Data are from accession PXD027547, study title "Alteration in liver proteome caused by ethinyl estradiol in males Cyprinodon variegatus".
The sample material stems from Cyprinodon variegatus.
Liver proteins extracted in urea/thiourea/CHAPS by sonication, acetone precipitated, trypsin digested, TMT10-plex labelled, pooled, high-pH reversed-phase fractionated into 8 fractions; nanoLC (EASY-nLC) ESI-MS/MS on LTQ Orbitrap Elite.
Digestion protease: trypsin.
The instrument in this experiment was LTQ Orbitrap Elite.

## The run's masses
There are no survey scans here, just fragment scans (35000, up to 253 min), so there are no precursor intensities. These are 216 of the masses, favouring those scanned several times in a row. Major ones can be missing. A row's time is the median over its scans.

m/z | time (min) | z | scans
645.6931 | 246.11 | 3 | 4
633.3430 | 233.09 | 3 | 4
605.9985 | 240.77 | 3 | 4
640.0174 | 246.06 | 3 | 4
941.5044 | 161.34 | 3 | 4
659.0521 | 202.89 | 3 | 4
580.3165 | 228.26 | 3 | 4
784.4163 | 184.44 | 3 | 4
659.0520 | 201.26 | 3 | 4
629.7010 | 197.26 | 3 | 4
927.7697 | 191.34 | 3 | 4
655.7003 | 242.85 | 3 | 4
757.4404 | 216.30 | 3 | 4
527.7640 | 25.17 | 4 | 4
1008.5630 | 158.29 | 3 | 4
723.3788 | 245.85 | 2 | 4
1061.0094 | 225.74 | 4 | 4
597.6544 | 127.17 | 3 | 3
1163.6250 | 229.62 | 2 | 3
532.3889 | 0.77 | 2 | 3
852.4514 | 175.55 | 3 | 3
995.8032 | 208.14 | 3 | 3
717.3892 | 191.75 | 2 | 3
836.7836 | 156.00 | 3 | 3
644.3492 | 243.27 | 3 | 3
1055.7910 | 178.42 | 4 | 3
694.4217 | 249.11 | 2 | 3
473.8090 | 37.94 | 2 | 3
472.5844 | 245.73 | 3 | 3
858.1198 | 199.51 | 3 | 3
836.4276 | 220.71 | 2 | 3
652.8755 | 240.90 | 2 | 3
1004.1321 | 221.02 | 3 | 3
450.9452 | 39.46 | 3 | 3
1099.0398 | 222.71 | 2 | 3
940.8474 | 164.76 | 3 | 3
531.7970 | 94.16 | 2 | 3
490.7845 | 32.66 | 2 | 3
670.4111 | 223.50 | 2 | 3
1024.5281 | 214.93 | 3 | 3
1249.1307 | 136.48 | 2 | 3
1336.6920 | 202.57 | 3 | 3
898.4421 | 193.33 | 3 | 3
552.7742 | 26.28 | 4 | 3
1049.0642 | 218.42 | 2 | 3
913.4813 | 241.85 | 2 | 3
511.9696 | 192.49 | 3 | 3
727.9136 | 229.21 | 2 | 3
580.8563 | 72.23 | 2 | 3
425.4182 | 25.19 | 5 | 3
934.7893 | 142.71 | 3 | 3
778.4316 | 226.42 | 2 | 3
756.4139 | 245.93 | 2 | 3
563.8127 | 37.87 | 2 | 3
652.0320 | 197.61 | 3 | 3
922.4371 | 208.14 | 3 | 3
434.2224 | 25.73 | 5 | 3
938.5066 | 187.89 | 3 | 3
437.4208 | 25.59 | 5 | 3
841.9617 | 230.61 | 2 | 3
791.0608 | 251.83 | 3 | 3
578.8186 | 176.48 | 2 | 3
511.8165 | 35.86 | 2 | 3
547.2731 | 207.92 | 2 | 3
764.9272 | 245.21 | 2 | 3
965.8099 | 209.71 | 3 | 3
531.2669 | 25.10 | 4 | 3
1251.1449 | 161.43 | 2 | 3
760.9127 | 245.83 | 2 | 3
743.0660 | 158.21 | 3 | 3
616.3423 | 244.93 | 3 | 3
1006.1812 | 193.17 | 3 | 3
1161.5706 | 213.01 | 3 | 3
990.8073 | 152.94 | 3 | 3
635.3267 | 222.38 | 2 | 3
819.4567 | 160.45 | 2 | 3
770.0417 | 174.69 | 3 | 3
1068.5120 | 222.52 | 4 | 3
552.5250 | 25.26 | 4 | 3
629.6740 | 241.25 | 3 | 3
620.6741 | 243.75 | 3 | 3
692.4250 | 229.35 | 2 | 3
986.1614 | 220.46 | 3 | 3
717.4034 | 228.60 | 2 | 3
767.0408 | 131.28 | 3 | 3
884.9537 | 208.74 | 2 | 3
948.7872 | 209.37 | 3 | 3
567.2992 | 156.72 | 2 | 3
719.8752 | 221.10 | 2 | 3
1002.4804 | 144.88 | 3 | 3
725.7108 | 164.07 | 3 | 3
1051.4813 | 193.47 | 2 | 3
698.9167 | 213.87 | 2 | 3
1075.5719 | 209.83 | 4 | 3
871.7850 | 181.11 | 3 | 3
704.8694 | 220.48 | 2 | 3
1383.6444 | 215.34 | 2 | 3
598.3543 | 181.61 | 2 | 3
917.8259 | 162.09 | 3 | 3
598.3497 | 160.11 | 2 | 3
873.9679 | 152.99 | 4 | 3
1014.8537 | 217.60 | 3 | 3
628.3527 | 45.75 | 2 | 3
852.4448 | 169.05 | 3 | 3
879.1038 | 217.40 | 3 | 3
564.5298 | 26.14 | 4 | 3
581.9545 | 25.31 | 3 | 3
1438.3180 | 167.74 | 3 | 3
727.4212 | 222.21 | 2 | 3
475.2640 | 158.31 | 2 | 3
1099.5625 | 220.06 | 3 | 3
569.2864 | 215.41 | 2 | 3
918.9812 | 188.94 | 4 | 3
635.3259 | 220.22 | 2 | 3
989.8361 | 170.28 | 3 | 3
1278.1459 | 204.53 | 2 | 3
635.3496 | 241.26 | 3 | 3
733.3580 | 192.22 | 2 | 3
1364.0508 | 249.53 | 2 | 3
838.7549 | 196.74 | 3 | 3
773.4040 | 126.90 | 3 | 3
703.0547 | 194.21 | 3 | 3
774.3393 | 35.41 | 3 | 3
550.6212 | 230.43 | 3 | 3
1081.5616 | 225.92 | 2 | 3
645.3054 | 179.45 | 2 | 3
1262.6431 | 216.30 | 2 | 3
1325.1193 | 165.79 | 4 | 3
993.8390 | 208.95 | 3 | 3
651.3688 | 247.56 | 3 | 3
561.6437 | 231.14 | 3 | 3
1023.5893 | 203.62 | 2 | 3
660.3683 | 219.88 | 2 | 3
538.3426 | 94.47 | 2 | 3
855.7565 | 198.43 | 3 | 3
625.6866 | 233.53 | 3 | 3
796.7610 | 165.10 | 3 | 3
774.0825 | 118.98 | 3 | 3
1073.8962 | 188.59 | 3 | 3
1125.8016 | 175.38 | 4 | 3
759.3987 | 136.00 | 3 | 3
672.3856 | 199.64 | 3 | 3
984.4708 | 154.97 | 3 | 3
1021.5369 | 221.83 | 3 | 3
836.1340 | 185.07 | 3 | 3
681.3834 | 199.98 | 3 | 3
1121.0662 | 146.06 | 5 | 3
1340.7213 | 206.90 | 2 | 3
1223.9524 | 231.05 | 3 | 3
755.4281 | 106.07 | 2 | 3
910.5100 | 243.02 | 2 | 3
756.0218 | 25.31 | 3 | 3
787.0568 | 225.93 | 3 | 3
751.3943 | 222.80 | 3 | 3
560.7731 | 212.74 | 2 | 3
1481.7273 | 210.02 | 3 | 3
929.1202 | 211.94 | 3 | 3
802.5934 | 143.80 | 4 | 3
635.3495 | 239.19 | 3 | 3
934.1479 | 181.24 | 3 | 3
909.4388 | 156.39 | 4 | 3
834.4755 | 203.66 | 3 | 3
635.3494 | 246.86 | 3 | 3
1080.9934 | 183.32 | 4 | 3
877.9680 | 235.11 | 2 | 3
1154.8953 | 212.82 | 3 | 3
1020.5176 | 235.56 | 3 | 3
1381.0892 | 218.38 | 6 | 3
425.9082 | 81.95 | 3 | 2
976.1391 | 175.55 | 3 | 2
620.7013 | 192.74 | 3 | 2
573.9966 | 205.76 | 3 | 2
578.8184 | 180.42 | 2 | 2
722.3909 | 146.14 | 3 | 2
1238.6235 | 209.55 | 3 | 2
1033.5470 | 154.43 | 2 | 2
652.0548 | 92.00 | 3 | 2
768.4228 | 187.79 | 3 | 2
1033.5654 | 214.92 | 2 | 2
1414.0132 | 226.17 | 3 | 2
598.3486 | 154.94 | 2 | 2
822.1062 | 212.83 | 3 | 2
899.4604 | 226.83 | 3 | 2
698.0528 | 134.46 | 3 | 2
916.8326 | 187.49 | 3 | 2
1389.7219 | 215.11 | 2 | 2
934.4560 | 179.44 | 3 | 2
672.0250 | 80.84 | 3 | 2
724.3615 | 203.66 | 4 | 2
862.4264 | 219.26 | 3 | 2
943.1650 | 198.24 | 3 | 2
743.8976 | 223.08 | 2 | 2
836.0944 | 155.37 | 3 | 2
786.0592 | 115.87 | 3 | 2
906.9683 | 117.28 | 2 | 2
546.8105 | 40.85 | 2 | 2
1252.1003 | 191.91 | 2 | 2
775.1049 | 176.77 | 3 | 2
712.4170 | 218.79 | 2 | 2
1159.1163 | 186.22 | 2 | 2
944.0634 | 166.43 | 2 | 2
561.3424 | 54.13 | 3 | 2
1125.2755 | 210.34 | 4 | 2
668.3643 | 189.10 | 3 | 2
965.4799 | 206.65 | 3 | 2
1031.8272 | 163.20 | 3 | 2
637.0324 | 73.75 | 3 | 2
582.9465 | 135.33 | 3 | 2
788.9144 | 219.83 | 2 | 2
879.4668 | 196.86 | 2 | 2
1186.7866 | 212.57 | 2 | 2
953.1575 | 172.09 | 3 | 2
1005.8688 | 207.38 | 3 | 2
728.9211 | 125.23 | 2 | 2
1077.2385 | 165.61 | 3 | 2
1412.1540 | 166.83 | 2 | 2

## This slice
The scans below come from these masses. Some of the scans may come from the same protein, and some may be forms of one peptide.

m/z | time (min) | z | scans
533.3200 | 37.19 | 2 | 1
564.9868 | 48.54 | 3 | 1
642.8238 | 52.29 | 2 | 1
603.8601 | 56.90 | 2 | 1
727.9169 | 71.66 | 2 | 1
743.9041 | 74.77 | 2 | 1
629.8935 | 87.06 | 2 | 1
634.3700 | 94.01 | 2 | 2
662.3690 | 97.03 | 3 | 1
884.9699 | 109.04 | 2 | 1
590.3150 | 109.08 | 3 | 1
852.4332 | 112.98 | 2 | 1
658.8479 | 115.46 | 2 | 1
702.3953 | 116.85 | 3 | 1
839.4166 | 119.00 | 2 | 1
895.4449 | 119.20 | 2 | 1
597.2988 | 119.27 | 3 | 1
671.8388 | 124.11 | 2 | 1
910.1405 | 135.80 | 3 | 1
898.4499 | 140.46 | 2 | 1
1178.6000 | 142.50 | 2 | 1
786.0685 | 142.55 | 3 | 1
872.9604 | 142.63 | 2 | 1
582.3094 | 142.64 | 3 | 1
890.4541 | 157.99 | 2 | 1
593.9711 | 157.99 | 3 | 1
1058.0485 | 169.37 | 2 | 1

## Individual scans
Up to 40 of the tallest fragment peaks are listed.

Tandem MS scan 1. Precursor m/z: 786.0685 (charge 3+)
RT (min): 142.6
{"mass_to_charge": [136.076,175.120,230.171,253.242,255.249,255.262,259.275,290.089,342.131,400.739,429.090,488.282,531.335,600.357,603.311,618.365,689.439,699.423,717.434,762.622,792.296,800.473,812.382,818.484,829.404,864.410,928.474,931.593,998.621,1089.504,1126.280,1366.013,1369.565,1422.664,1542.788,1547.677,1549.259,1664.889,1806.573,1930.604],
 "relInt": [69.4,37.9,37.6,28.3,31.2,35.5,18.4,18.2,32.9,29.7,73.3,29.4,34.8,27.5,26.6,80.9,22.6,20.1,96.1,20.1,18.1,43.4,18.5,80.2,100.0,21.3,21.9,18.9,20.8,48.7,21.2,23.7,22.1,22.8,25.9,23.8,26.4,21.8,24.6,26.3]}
Peptide call: (tmt)-SLTSVTYSSLC(cam)VPEDIAER
Confidence in the match: firm, 99%
Peak labels: [(136.076, "imm Y"), (175.120, "y1"), (230.171, "tag ion"), (342.131, "int PED"), (488.282, "y4"), (531.335, "b3"), (600.357, "b4-18"), (603.311, "y5"), (618.365, "b4"), (689.439, "a5"), (699.423, "b5-18"), (717.434, "b5"), (800.473, "b6-18"), (812.382, "y7-17"), (818.484, "b6"), (829.404, "y7"), (928.474, "y8")]

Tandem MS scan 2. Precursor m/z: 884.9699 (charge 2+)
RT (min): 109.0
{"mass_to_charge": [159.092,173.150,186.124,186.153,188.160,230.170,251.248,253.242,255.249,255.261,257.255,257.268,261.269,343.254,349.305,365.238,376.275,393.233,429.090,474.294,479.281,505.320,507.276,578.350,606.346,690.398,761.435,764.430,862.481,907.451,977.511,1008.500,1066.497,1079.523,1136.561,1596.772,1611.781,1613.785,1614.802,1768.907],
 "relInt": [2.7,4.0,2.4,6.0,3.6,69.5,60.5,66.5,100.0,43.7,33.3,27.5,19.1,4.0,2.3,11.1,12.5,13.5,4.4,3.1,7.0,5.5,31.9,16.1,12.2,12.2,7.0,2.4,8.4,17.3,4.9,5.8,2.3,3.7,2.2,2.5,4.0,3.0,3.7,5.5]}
Peptide call: (tmt)-YNVWDTAGQEK(tmt)
Confidence in the match: firm, 99%
Peak labels: [(159.092, "imm W"), (230.170, "tag ion"), (365.238, "a1"), (376.275, "y1"), (393.233, "b1"), (479.281, "a2"), (505.320, "y2"), (507.276, "b2"), (578.350, "a3"), (606.346, "b3"), (690.398, "y4"), (761.435, "y5"), (862.481, "y6"), (907.451, "b5"), (977.511, "y7"), (1008.500, "b6"), (1136.561, "b8")]

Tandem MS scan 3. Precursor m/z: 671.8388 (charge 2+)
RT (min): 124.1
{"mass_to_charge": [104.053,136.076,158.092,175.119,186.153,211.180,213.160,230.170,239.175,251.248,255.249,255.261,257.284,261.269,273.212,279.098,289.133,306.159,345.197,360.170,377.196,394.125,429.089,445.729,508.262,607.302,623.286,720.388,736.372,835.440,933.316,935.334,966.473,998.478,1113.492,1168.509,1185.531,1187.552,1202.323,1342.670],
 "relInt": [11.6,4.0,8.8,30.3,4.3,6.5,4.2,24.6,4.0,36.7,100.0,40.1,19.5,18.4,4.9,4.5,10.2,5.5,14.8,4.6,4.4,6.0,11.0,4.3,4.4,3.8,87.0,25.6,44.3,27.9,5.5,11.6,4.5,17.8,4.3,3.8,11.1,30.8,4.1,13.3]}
Peptide call: (tmt)-DYDIVMAMR
Confidence in the match: firm, 99%
Peak labels: [(104.053, "imm M"), (136.076, "imm Y"), (158.092, "y1-17"), (175.119, "y1"), (213.160, "int IV"), (230.170, "tag ion"), (279.098, "int YD"), (289.133, "y2-17"), (306.159, "y2"), (345.197, "b1"), (360.170, "y3-17"), (377.196, "y3"), (508.262, "b2"), (607.302, "y5"), (623.286, "b3"), (720.388, "y6"), (736.372, "b4"), (835.440, "b5"), (966.473, "b6"), (998.478, "y8"), (1342.670, "precursor")]

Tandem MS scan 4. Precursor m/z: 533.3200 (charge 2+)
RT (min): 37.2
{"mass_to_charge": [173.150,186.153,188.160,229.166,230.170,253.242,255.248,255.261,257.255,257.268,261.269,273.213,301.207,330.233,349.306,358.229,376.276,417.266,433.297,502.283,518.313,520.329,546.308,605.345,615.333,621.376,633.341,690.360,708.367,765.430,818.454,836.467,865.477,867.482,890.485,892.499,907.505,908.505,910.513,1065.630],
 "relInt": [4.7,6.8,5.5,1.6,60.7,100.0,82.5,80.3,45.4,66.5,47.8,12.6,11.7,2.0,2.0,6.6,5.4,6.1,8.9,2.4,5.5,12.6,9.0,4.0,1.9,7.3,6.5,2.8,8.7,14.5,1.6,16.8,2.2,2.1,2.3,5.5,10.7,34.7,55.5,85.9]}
Peptide call: (tmt)-AGSTSGK(tmt)
Confidence in the match: good, 90%
Peak labels: [(230.170, "tag ion"), (273.213, "a1"), (301.207, "b1"), (330.233, "a2"), (358.229, "b2"), (376.276, "y1"), (417.266, "a3"), (433.297, "y2"), (518.313, "a4"), (520.329, "y3"), (546.308, "b4"), (605.345, "a5"), (615.333, "b5-18"), (621.376, "y4"), (633.341, "b5"), (690.360, "b6"), (765.430, "y6"), (1065.630, "precursor")]

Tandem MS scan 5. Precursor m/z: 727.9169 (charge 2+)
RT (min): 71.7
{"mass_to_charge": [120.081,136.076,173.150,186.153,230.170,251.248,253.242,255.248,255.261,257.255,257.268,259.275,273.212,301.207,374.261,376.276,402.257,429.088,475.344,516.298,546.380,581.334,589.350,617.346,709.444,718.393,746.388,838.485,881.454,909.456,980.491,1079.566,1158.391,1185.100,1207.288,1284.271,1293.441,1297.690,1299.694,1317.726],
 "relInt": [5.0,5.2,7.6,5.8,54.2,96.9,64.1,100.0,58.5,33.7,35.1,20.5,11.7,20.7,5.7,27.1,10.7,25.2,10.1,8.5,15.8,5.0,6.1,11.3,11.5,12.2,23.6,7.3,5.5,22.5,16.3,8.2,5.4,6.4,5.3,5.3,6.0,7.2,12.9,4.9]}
Peptide call: (tmt)-ATNTEYAVK(tmt)
Confidence in the match: firm, 99%
Peak labels: [(136.076, "imm Y"), (230.170, "tag ion"), (273.212, "a1"), (301.207, "b1"), (374.261, "a2"), (376.276, "y1"), (402.257, "b2"), (475.344, "y2"), (516.298, "b3"), (546.380, "y3"), (589.350, "a4"), (617.346, "b4"), (709.444, "y4"), (718.393, "a5"), (746.388, "b5"), (838.485, "y5"), (881.454, "a6"), (909.456, "b6"), (980.491, "b7"), (1079.566, "b8")]

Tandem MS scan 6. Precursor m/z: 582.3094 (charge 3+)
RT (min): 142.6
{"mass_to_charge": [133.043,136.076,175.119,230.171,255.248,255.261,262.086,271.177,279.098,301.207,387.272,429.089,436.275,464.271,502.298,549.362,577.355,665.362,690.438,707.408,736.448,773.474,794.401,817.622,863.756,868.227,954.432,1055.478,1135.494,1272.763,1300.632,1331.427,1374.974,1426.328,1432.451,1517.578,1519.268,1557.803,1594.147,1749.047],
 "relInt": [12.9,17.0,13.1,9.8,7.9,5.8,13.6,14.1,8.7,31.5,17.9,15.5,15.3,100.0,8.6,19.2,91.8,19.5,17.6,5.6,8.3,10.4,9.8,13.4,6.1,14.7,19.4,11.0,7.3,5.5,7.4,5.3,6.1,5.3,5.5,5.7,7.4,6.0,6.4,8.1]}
Peptide call: (tmt)-AYILTC(cam)EYDVLR
Confidence in the match: firm, 99%
Peak labels: [(133.043, "imm C(cam)"), (136.076, "imm Y"), (175.119, "y1"), (230.171, "tag ion"), (262.086, "int TC(cam)"), (271.177, "y2-17"), (279.098, "int YD"), (301.207, "b1"), (387.272, "y3"), (436.275, "a2"), (464.271, "b2"), (502.298, "y4"), (549.362, "a3"), (577.355, "b3"), (665.362, "y5"), (690.438, "b4"), (773.474, "b5-18"), (794.401, "y6"), (954.432, "y7"), (1055.478, "y8")]

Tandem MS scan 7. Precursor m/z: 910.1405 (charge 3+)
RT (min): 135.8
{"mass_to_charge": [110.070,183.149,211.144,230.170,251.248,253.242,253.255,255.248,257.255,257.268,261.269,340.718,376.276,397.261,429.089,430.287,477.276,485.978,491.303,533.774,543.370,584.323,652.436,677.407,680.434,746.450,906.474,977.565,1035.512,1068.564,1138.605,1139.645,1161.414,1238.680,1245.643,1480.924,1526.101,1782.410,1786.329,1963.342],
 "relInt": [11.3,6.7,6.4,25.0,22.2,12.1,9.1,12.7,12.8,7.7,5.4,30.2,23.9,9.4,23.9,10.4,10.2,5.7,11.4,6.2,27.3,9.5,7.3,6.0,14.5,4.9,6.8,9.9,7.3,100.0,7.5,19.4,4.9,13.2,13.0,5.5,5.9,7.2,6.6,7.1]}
Peptide call: (tmt)-VTLHLC(cam)DVANMPLEDNSVDK(tmt)
Confidence in the match: firm, 99%
Peak labels: [(110.070, "imm H"), (183.149, "int PL-28"), (211.144, "int PL"), (230.170, "tag ion"), (340.718, "b4^2"), (376.276, "y1"), (397.261, "b5^2"), (430.287, "b2"), (477.276, "b6^2"), (491.303, "y2"), (543.370, "b3"), (584.323, "b8^2"), (652.436, "a4"), (677.407, "y4"), (680.434, "b4"), (906.474, "y6"), (1035.512, "y7"), (1068.564, "b7"), (1238.680, "b9"), (1245.643, "y9")]

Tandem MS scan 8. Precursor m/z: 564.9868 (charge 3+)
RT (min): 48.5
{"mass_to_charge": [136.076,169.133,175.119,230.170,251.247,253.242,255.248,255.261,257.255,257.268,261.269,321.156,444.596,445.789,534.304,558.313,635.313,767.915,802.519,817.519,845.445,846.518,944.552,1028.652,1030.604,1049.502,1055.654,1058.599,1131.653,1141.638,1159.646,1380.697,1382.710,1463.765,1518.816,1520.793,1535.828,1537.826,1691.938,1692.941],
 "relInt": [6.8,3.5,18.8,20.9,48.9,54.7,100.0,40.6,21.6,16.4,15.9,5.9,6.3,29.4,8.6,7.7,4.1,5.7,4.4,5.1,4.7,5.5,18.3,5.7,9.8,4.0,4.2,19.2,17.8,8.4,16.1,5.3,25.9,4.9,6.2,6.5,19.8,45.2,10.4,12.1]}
Peptide call: (tmt)-GK(tmt)GENNTPVYR
Confidence in the match: firm, 99%
Peak labels: [(136.076, "imm Y"), (175.119, "y1"), (230.170, "tag ion"), (321.156, "y2-17"), (534.304, "y4"), (944.552, "b5"), (1030.604, "a6"), (1049.502, "y9"), (1058.599, "b6"), (1131.653, "a7"), (1141.638, "b7-18"), (1159.646, "b7"), (1692.941, "precursor")]

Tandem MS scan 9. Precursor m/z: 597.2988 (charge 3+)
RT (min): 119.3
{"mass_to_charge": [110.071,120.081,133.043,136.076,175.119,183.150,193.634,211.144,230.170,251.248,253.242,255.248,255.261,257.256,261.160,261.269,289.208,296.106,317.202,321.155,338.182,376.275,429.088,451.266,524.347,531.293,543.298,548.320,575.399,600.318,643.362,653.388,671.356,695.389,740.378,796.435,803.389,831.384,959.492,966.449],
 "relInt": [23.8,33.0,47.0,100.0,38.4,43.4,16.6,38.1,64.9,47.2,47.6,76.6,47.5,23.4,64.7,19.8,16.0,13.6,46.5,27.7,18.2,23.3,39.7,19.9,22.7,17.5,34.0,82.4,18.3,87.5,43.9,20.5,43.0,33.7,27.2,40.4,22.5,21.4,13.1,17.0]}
Peptide call: (tmt)-SPEGAC(cam)YTFPIYR
Confidence in the match: firm, 99%
Peak labels: [(120.081, "imm F"), (133.043, "imm C(cam)"), (136.076, "imm Y"), (175.119, "y1"), (183.150, "int PI-28"), (211.144, "int PI"), (230.170, "tag ion"), (289.208, "a1"), (317.202, "b1"), (321.155, "y2-17"), (338.182, "y2"), (451.266, "y3"), (531.293, "y4-17"), (543.298, "b3"), (548.320, "y4"), (600.318, "b4"), (643.362, "a5"), (671.356, "b5"), (695.389, "y5"), (796.435, "y6"), (803.389, "a6"), (831.384, "b6"), (959.492, "y7")]

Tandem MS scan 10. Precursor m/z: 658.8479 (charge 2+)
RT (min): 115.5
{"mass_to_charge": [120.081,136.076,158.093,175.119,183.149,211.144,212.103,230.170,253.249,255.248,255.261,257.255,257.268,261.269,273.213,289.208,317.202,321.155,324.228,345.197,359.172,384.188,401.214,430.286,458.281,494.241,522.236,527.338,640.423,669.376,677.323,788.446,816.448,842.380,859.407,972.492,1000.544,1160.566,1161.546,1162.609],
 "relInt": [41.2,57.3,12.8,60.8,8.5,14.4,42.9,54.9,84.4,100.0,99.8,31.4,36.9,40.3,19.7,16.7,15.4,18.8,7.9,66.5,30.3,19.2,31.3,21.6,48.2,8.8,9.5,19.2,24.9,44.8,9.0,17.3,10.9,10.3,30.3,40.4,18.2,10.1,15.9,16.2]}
Peptide call: (tmt)-DIPNFYYR
Confidence in the match: firm, 99%
Peak labels: [(120.081, "imm F"), (136.076, "imm Y"), (158.093, "y1-17"), (175.119, "y1"), (230.170, "tag ion"), (317.202, "a1"), (321.155, "y2-17"), (345.197, "b1"), (359.172, "int PNF"), (430.286, "a2"), (458.281, "b2"), (522.236, "int PNFY"), (527.338, "a3"), (669.376, "b4"), (788.446, "a5"), (816.448, "b5"), (842.380, "y6-17"), (859.407, "y6"), (972.492, "y7")]
Likely also present: (tmt)-SPLLFEPER, 2+, precursor 658.88. Ions: y3 401.214, b4 640.423, y5 677.323, y8 1000.544

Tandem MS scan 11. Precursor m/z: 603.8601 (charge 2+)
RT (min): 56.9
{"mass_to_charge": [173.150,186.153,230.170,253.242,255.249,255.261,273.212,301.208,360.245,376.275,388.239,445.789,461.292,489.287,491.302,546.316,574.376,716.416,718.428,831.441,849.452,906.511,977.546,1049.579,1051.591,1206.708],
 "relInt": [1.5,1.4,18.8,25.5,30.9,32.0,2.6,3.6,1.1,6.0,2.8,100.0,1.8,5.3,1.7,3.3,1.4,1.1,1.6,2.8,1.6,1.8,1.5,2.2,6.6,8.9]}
Peptide call: (tmt)-ASTINDK(tmt)
Confidence in the match: fair, 80%
Peak labels: [(230.170, "tag ion"), (273.212, "a1"), (301.208, "b1"), (360.245, "a2"), (376.275, "y1"), (388.239, "b2"), (461.292, "a3"), (489.287, "b3"), (491.302, "y2"), (716.416, "b5"), (718.428, "y4"), (831.441, "b6"), (906.511, "y6"), (1206.708, "precursor")]

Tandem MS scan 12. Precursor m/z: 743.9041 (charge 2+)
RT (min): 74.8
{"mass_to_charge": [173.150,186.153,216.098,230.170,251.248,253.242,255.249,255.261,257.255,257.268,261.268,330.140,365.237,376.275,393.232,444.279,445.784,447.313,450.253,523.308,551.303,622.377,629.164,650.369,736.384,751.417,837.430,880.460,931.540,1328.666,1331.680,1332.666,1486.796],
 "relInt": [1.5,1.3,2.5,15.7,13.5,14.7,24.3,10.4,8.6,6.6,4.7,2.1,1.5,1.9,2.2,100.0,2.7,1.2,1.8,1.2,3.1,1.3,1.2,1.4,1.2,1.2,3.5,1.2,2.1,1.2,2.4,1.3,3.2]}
Peptide call: (tmt)-YGTVTEC(cam)AK(tmt)
Confidence in the match: good, 90%
Peak labels: [(230.170, "tag ion"), (365.237, "a1"), (376.275, "y1"), (393.232, "b1"), (447.313, "y2"), (450.253, "b2"), (523.308, "a3"), (551.303, "b3"), (622.377, "a4"), (650.369, "b4"), (736.384, "y4"), (751.417, "b5"), (837.430, "y5"), (880.460, "b6"), (1486.796, "precursor")]

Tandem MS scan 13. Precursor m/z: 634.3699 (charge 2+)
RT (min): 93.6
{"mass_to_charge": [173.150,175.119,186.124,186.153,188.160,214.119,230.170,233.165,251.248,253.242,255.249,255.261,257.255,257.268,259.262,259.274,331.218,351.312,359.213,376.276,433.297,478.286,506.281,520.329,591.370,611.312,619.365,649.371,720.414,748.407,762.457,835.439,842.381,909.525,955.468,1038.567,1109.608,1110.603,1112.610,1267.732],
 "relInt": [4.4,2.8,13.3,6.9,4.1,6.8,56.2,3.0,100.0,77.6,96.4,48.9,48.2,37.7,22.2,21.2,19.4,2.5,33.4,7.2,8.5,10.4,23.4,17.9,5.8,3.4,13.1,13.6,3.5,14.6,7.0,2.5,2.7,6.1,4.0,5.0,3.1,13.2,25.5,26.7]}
Peptide call: (tmt)-EFLESGK(tmt)
Confidence in the match: firm, 99%
Peak labels: [(230.170, "tag ion"), (331.218, "a1"), (359.213, "b1"), (376.276, "y1"), (433.297, "y2"), (478.286, "a2"), (506.281, "b2"), (520.329, "y3"), (591.370, "a3"), (619.365, "b3"), (649.371, "y4"), (720.414, "a4"), (748.407, "b4"), (762.457, "y5"), (835.439, "b5"), (909.525, "y6"), (1267.732, "precursor")]

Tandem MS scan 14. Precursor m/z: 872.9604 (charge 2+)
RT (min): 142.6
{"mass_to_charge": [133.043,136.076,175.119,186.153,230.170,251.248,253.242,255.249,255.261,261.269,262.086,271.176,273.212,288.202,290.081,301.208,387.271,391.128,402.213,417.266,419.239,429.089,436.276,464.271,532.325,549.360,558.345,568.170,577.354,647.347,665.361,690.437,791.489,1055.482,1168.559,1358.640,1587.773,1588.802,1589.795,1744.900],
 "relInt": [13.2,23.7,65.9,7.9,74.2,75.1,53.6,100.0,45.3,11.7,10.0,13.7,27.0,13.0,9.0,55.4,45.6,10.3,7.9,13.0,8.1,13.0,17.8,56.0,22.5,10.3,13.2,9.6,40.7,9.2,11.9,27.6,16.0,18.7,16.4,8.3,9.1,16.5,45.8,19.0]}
The same neutral mass as scan 6, in a different charge state and at about the same time. Shared peaks include scan 6's b1, b2, b3, b4, y1, y3, y5 and y8.
Peptide call: (tmt)-AYILTC(cam)EYDVLR
Confidence in the match: firm, 99%
Peak labels: [(133.043, "imm C(cam)"), (136.076, "imm Y"), (175.119, "y1"), (230.170, "tag ion"), (262.086, "int TC(cam)"), (271.176, "y2-17"), (273.212, "a1"), (288.202, "y2"), (290.081, "int C(cam)E"), (301.208, "b1"), (387.271, "y3"), (391.128, "int TC(cam)E"), (436.276, "a2"), (464.271, "b2"), (549.360, "a3"), (568.170, "int C(cam)EYD"), (577.354, "b3"), (647.347, "y5-18"), (665.361, "y5"), (690.437, "b4"), (791.489, "b5"), (1055.482, "y8"), (1168.559, "y9"), (1358.640, "b9")]

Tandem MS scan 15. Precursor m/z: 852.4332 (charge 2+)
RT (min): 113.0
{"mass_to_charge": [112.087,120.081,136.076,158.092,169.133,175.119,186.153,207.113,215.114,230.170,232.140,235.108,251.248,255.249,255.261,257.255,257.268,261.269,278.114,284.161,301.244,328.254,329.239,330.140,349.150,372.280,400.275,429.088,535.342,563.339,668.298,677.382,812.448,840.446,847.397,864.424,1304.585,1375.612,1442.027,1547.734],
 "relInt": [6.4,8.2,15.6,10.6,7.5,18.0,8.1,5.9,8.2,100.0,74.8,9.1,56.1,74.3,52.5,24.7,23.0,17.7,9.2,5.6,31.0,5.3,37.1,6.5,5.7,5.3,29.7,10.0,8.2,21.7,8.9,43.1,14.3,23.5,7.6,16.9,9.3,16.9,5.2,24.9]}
Peptide call: (tmt)-VAYNYPVSSFDGR
Confidence in the match: firm, 99%
Peak labels: [(112.087, "imm R-17"), (120.081, "imm F"), (136.076, "imm Y"), (158.092, "y1-17"), (175.119, "y1"), (207.113, "int AY-28"), (215.114, "y2-17"), (230.170, "tag ion"), (232.140, "y2"), (235.108, "int AY"), (278.114, "int YN"), (284.161, "int PVS"), (301.244, "a1"), (329.239, "b1"), (330.140, "y3-17"), (349.150, "int AYN"), (372.280, "a2"), (400.275, "b2"), (535.342, "a3"), (563.339, "b3"), (668.298, "y6"), (677.382, "b4"), (812.448, "a5"), (840.446, "b5"), (847.397, "y8-17"), (864.424, "y8"), (1304.585, "y11")]

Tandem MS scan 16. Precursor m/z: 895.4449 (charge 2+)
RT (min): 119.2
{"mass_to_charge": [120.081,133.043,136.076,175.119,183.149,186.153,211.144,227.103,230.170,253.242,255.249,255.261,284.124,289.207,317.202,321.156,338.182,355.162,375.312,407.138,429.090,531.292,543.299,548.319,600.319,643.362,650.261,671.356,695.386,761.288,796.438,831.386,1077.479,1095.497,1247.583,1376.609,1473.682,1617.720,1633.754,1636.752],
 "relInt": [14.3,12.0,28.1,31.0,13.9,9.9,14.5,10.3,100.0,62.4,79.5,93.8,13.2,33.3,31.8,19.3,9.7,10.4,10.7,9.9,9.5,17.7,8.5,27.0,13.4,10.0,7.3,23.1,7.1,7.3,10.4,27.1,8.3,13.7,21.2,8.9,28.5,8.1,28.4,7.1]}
The same neutral mass as scan 9, at another charge and at about the same time. The peaks in common include scan 9's b4, b5, b6, y1, y2, y4, y5 and y6.
Peptide call: (tmt)-SPEGAC(cam)YTFPIYR
Confidence in the match: firm, 99%
Peak labels: [(120.081, "imm F"), (133.043, "imm C(cam)"), (136.076, "imm Y"), (175.119, "y1"), (183.149, "int PI-28"), (211.144, "int PI"), (227.103, "int PE"), (230.170, "tag ion"), (284.124, "int PEG"), (289.207, "a1"), (317.202, "b1"), (321.156, "y2-17"), (338.182, "y2"), (355.162, "int PEGA"), (531.292, "y4-17"), (543.299, "b3"), (548.319, "y4"), (600.319, "b4"), (643.362, "a5"), (671.356, "b5"), (695.386, "y5"), (796.438, "y6"), (831.386, "b6"), (1077.479, "b8-18"), (1095.497, "b8"), (1247.583, "y10"), (1473.682, "y12")]

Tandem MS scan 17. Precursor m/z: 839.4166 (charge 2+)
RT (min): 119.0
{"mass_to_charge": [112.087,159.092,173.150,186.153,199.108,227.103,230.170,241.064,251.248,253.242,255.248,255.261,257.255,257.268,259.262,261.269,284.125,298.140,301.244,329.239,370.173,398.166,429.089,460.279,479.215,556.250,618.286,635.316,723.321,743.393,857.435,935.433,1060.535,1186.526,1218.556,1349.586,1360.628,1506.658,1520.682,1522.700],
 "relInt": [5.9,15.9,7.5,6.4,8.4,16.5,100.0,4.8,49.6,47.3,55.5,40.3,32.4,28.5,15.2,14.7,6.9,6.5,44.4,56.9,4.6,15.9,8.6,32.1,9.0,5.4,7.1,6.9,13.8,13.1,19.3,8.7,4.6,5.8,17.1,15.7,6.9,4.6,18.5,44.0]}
Peptide call: (tmt)-VMPGENWRPEAY
Confidence in the match: firm, 99%
Peak labels: [(112.087, "imm R-17"), (159.092, "imm W"), (230.170, "tag ion"), (284.125, "int PGE"), (298.140, "int PEA"), (301.244, "a1"), (329.239, "b1"), (398.166, "int PGEN"), (460.279, "b2"), (479.215, "y4"), (618.286, "y5-17"), (635.316, "y5"), (743.393, "b5"), (857.435, "b6"), (935.433, "y7"), (1218.556, "y10"), (1349.586, "y11")]

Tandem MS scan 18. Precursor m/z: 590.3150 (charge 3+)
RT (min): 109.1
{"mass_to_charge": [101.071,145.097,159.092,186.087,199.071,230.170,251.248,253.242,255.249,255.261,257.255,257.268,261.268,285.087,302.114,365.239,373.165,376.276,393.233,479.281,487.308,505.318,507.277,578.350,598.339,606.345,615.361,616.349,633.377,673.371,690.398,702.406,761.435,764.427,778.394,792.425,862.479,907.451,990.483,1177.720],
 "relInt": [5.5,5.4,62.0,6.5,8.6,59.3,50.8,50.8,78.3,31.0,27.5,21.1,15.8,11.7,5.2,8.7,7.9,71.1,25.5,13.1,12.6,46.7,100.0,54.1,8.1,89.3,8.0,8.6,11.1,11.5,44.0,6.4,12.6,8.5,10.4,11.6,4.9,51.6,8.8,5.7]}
Same neutral mass as scan 2, at another charge and at about the same time. The peaks in common include that scan's b2, b3, b5, y1, y2, y4, y5 and y6.
Peptide call: (tmt)-YNVWDTAGQEK(tmt)
Confidence in the match: firm, 99%
Peak labels: [(101.071, "imm Q"), (159.092, "imm W"), (186.087, "int GQ"), (230.170, "tag ion"), (302.114, "int WD"), (365.239, "a1"), (376.276, "y1"), (393.233, "b1"), (479.281, "a2"), (487.308, "y2-18"), (505.318, "y2"), (507.277, "b2"), (578.350, "a3"), (606.345, "b3"), (615.361, "y3-18"), (616.349, "y3-17"), (633.377, "y3"), (673.371, "y4-17"), (690.398, "y4"), (761.435, "y5"), (764.427, "a4"), (792.425, "b4"), (862.479, "y6"), (907.451, "b5"), (990.483, "b6-18")]

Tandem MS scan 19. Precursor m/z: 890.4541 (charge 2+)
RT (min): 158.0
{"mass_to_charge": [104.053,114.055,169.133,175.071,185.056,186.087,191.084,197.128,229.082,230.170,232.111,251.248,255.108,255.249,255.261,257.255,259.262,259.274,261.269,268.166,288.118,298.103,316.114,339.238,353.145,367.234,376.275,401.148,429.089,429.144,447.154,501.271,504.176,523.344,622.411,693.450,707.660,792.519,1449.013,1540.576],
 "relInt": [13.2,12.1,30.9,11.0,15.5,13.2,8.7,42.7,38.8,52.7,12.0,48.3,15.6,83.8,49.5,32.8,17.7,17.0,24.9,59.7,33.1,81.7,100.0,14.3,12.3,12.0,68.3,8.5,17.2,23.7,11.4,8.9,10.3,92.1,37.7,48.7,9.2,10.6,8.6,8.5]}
Peptide call: (ac)-ADSMGQC(cam)VPVAVFK(tmt)
Confidence in the match: firm, 99%
Peak labels: [(104.053, "imm M"), (114.055, "b1"), (169.133, "int VP-28"), (186.087, "int GQ"), (197.128, "int VP"), (229.082, "b2"), (230.170, "tag ion"), (268.166, "int PVA"), (288.118, "a3"), (298.103, "b3-18"), (316.114, "b3"), (367.234, "int VPVA"), (376.275, "y1"), (429.144, "b4-18"), (447.154, "b4"), (504.176, "b5"), (523.344, "y2"), (622.411, "y3"), (693.450, "y4"), (792.519, "y5")]

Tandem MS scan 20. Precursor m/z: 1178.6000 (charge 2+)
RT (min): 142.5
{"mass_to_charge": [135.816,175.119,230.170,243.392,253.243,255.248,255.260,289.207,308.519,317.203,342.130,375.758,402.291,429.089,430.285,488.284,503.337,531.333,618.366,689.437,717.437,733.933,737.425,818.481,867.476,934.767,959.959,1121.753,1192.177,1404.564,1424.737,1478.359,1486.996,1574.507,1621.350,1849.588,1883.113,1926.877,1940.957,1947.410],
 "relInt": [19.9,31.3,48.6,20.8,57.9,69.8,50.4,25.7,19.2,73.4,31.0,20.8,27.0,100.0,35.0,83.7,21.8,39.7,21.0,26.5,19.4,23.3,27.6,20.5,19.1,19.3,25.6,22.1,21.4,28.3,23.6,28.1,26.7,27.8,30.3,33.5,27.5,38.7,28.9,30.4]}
The same neutral mass as scan 1, at another charge and at about the same time. Shared peaks include scan 1's b3, b4, b5, b6, y1 and y4.
Peptide call: (tmt)-SLTSVTYSSLC(cam)VPEDIAER
Confidence in the match: good, 90%
Peak labels: [(175.119, "y1"), (230.170, "tag ion"), (289.207, "a1"), (317.203, "b1"), (342.130, "int PED"), (402.291, "a2"), (430.285, "b2"), (488.284, "y4"), (503.337, "a3"), (531.333, "b3"), (618.366, "b4"), (689.437, "a5"), (717.437, "b5"), (818.481, "b6")]

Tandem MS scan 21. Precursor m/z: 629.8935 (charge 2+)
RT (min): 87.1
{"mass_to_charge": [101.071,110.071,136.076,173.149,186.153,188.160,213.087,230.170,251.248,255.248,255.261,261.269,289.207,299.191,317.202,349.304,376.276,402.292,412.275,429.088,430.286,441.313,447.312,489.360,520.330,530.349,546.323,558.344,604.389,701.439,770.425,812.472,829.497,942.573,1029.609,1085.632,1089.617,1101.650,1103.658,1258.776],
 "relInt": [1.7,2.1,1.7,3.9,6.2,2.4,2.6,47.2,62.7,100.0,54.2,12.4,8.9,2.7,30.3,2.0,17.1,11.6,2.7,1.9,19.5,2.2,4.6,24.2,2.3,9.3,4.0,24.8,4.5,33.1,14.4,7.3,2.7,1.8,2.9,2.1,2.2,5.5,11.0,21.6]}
Peptide call: (tmt)-SIQPDLK(tmt)
Confidence in the match: firm, 99%
Peak labels: [(101.071, "imm Q"), (230.170, "tag ion"), (289.207, "a1"), (317.202, "b1"), (376.276, "y1"), (402.292, "a2"), (412.275, "b2-18"), (430.286, "b2"), (489.360, "y2"), (530.349, "a3"), (558.344, "b3"), (604.389, "y3"), (701.439, "y4"), (770.425, "b5"), (812.472, "y5-17"), (829.497, "y5"), (942.573, "y6"), (1258.776, "precursor")]

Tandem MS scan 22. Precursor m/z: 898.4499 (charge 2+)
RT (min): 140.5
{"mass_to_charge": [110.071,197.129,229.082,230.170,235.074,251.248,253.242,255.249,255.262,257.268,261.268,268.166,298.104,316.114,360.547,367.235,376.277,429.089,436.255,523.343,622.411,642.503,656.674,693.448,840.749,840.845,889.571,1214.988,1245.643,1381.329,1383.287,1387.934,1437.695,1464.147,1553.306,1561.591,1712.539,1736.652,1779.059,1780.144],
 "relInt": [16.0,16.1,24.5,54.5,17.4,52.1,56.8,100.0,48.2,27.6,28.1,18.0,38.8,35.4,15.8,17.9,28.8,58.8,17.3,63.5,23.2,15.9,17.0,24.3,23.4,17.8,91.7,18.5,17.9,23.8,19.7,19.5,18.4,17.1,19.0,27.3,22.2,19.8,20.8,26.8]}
Compared with scan 19, this peptide measures about 15.99 Da heavier. Recurring here: that scan's b2, b3, y1, y2, y3 and y4.
Peptide call: (ac)-ADSM(ox)GQC(cam)VPVAVFK(tmt)
Confidence in the match: firm, 99%
Peak labels: [(229.082, "b2"), (230.170, "tag ion"), (268.166, "int PVA"), (298.104, "b3-18"), (316.114, "b3"), (367.235, "int VPVA"), (376.277, "y1"), (523.343, "y2"), (622.411, "y3"), (693.448, "y4"), (889.571, "y6")]

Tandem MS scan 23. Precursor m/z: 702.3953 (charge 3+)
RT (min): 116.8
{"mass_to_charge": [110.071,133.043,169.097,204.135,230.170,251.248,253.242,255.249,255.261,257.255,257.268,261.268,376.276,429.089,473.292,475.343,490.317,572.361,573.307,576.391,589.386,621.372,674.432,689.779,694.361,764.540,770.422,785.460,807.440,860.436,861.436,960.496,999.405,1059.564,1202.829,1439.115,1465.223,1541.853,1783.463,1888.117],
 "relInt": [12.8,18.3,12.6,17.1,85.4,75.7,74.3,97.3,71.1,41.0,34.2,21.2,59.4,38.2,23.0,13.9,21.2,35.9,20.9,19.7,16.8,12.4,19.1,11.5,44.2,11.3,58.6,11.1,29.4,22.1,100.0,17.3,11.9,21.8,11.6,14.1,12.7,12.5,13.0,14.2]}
Peptide call: (tmt)-VSGVEC(cam)VVVANDATVK(tmt)
Confidence in the match: firm, 99%
Peak labels: [(133.043, "imm C(cam)"), (230.170, "tag ion"), (376.276, "y1"), (473.292, "b3"), (475.343, "y2"), (572.361, "b4"), (576.391, "y3"), (861.436, "b6"), (960.496, "b7"), (1059.564, "b8")]

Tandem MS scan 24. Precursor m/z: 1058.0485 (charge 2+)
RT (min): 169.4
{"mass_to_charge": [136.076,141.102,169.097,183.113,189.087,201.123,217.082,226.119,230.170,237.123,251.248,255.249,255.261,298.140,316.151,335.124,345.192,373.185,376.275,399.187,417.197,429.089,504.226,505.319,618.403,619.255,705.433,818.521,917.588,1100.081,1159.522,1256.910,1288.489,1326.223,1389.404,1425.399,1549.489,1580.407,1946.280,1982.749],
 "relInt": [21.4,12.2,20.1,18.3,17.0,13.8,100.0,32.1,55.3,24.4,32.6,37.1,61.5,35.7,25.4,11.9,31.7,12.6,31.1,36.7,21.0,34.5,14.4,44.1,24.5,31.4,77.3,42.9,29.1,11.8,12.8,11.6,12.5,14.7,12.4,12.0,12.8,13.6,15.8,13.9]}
Peptide call: TDVTYPAGFMDVISIEK(tmt)
Confidence in the match: firm, 99%
Peak labels: [(136.076, "imm Y"), (141.102, "int PA-28"), (169.097, "int PA"), (183.113, "int VT-18"), (189.087, "a2"), (201.123, "int VT"), (217.082, "b2"), (226.119, "int PAG"), (230.170, "tag ion"), (298.140, "b3-18"), (316.151, "b3"), (373.185, "int PAGF"), (376.275, "y1"), (399.187, "b4-18"), (417.197, "b4"), (504.226, "int PAGFM"), (505.319, "y2"), (618.403, "y3"), (619.255, "int PAGFMD"), (705.433, "y4"), (818.521, "y5"), (917.588, "y6")]

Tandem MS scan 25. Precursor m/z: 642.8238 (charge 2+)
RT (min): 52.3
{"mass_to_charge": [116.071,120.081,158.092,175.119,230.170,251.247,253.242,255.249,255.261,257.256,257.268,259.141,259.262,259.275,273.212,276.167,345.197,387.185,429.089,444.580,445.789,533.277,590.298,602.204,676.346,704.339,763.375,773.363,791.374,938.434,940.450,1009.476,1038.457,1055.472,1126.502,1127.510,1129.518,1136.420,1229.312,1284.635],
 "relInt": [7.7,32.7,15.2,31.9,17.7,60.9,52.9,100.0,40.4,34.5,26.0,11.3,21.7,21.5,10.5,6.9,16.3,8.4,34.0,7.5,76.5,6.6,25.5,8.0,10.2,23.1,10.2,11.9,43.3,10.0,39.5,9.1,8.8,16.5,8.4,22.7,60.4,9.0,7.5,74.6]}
Peptide call: (tmt)-DSTGNSFATR
Confidence in the match: firm, 99%
Peak labels: [(120.081, "imm F"), (158.092, "y1-17"), (175.119, "y1"), (230.170, "tag ion"), (259.141, "y2-17"), (276.167, "y2"), (345.197, "b1"), (533.277, "b3"), (590.298, "b4"), (676.346, "a5"), (704.339, "b5"), (763.375, "a6"), (773.363, "b6-18"), (791.374, "b6"), (938.434, "b7"), (940.450, "y9"), (1009.476, "b8"), (1284.635, "precursor")]

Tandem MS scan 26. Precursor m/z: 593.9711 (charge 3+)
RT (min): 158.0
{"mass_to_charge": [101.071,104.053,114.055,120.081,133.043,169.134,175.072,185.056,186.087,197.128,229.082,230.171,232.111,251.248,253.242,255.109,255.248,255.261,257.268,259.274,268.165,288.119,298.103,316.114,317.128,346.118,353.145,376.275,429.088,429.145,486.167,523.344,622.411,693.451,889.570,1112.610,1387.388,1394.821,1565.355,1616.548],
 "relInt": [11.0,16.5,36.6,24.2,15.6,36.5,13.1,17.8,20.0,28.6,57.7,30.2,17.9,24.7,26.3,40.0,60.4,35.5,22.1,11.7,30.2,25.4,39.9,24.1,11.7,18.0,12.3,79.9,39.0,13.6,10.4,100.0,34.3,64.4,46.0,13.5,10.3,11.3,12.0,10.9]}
The same neutral mass as scan 19, in a different charge state and at about the same time. The peaks in common include that scan's b1, b2, b3, y1, y2, y3 and y4.
Peptide call: (ac)-ADSMGQC(cam)VPVAVFK(tmt)
Confidence in the match: firm, 99%
Peak labels: [(101.071, "imm Q"), (104.053, "imm M"), (114.055, "b1"), (120.081, "imm F"), (133.043, "imm C(cam)"), (169.134, "int VP-28"), (186.087, "int GQ"), (197.128, "int VP"), (229.082, "b2"), (230.171, "tag ion"), (268.165, "int PVA"), (288.119, "a3"), (298.103, "b3-18"), (316.114, "b3"), (317.128, "int MGQ"), (346.118, "int GQC(cam)"), (376.275, "y1"), (429.145, "b4-18"), (486.167, "b5-18"), (523.344, "y2"), (622.411, "y3"), (693.451, "y4"), (889.570, "y6")]

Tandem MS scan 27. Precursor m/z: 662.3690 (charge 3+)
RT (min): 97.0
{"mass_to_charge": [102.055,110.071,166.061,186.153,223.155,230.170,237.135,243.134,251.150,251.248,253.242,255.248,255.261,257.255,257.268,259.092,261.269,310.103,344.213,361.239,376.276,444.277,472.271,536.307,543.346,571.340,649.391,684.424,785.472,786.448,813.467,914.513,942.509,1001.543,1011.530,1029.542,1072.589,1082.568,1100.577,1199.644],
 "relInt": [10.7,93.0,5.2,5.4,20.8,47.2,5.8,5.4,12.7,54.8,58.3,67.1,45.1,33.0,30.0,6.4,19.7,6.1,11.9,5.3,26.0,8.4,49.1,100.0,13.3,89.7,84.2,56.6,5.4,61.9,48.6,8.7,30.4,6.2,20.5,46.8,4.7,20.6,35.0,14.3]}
Peptide call: (tmt)-NQVLEESAVHLC(cam)K(tmt)
Confidence in the match: firm, 99%
Peak labels: [(102.055, "imm E"), (110.071, "imm H"), (223.155, "int HL-28"), (230.170, "tag ion"), (237.135, "int VH"), (243.134, "int LE"), (251.150, "int HL"), (259.092, "int EE"), (344.213, "b1"), (376.276, "y1"), (444.277, "a2"), (472.271, "b2"), (536.307, "y2"), (543.346, "a3"), (571.340, "b3"), (649.391, "y3"), (684.424, "b4"), (785.472, "a5"), (786.448, "y4"), (813.467, "b5"), (914.513, "a6"), (942.509, "b6"), (1001.543, "a7"), (1011.530, "b7-18"), (1029.542, "b7"), (1072.589, "a8"), (1082.568, "b8-18"), (1100.577, "b8"), (1199.644, "b9")]

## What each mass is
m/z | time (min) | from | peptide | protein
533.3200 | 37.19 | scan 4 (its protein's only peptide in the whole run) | (tmt)-AGSTSGK(tmt) | Transmembrane protein 97 (A0A3Q2C9M9) (rests on one peptide)
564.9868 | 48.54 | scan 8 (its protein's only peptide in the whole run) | (tmt)-GK(tmt)GENNTPVYR | Ig-like domain-containing protein (A0A3Q2CMM1) (rests on one peptide)
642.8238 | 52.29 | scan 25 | (tmt)-DSTGNSFATR | 40S ribosomal protein S4 (A0A3Q2CY09)
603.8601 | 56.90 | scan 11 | (tmt)-ASTINDK(tmt) (uncertain) | Arachidonate 15-lipoxygenase B-like (A0A3Q2GQK1), if the peptide is right
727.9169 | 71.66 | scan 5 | (tmt)-ATNTEYAVK(tmt) | Ribosomal protein S6 kinase (A0A3Q2E7Z7)
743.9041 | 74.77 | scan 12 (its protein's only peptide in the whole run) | (tmt)-YGTVTEC(cam)AK(tmt) | RNA binding motif protein 4.3 (A0A3Q2CN38) (rests on one peptide)
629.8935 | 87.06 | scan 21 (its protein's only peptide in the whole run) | (tmt)-SIQPDLK(tmt) | Solute carrier organic anion transporter family member (A0A3Q2DN83) (rests on one peptide)
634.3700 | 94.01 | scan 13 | (tmt)-EFLESGK(tmt) | Zgc:194242 (A0A3Q2FXE4)
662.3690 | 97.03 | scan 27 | (tmt)-NQVLEESAVHLC(cam)K(tmt) | Zgc:194242 (A0A3Q2FXE4)
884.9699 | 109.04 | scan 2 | (tmt)-YNVWDTAGQEK(tmt) | GTP-binding nuclear protein Ran (A0A3Q2DE94)
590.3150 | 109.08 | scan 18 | (tmt)-YNVWDTAGQEK(tmt) | GTP-binding nuclear protein Ran (A0A3Q2DE94)
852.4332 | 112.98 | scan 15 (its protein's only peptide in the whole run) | (tmt)-VAYNYPVSSFDGR | Cell cycle control protein (A0A3Q2DYA0) (rests on one peptide)
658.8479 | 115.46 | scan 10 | (tmt)-DIPNFYYR | Arachidonate 15-lipoxygenase B-like (A0A3Q2GQK1)
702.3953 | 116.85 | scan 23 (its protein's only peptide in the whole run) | (tmt)-VSGVEC(cam)VVVANDATVK(tmt) | Methylcrotonoyl-CoA carboxylase beta chain, mitochondrial (A0A3Q2CWN8) (rests on one peptide)
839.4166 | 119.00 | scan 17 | (tmt)-VMPGENWRPEAY | Zgc:194242 (A0A3Q2FXE4)
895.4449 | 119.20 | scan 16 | (tmt)-SPEGAC(cam)YTFPIYR | Arachidonate 15-lipoxygenase B-like (A0A3Q2GQK1)
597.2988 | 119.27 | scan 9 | (tmt)-SPEGAC(cam)YTFPIYR | Arachidonate 15-lipoxygenase B-like (A0A3Q2GQK1)
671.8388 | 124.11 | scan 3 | (tmt)-DYDIVMAMR | Fatty acid synthase (A0A3Q2DDZ3)
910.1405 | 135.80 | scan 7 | (tmt)-VTLHLC(cam)DVANMPLEDNSVDK(tmt) | Zgc:194242 (A0A3Q2FXE4)
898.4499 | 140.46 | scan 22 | (ac)-ADSM(ox)GQC(cam)VPVAVFK(tmt) | GTP-binding nuclear protein Ran (A0A3Q2DE94)
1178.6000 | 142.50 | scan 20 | (tmt)-SLTSVTYSSLC(cam)VPEDIAER | Arachidonate 15-lipoxygenase B-like (A0A3Q2GQK1)
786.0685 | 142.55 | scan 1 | (tmt)-SLTSVTYSSLC(cam)VPEDIAER | Arachidonate 15-lipoxygenase B-like (A0A3Q2GQK1)
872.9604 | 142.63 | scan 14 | (tmt)-AYILTC(cam)EYDVLR | Neutral cholesterol ester hydrolase 1 (A0A3Q2DBA8)
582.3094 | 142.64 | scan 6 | (tmt)-AYILTC(cam)EYDVLR | Neutral cholesterol ester hydrolase 1 (A0A3Q2DBA8)
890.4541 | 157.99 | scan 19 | (ac)-ADSMGQC(cam)VPVAVFK(tmt) | GTP-binding nuclear protein Ran (A0A3Q2DE94)
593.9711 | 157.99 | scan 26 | (ac)-ADSMGQC(cam)VPVAVFK(tmt) | GTP-binding nuclear protein Ran (A0A3Q2DE94)
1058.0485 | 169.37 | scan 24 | TDVTYPAGFMDVISIEK(tmt) | 40S ribosomal protein S4 (A0A3Q2CY09)

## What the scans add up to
- Scans 1, 9, 10, 16 and 20: 3 peptides of Arachidonate 15-lipoxygenase B-like (A0A3Q2GQK1). These scans cover residues 93-105, 441-459 and 463-470 of its 672 residues. Scan 11 may belong here too.
- Scans 2, 18, 19, 22 and 26: 2 peptides of GTP-binding nuclear protein Ran (A0A3Q2DE94). These scans cover residues 2-15 and 64-74 of its 219 residues.
- Scans 7, 13, 17 and 27: 4 peptides of Zgc:194242 (A0A3Q2FXE4). These scans cover residues 30-42, 93-119 and 166-177 of its 214 residues.
- Scans 24 and 25: 2 peptides of 40S ribosomal protein S4 (A0A3Q2CY09). These scans cover residues 78-94 and 212-221 of its 263 residues.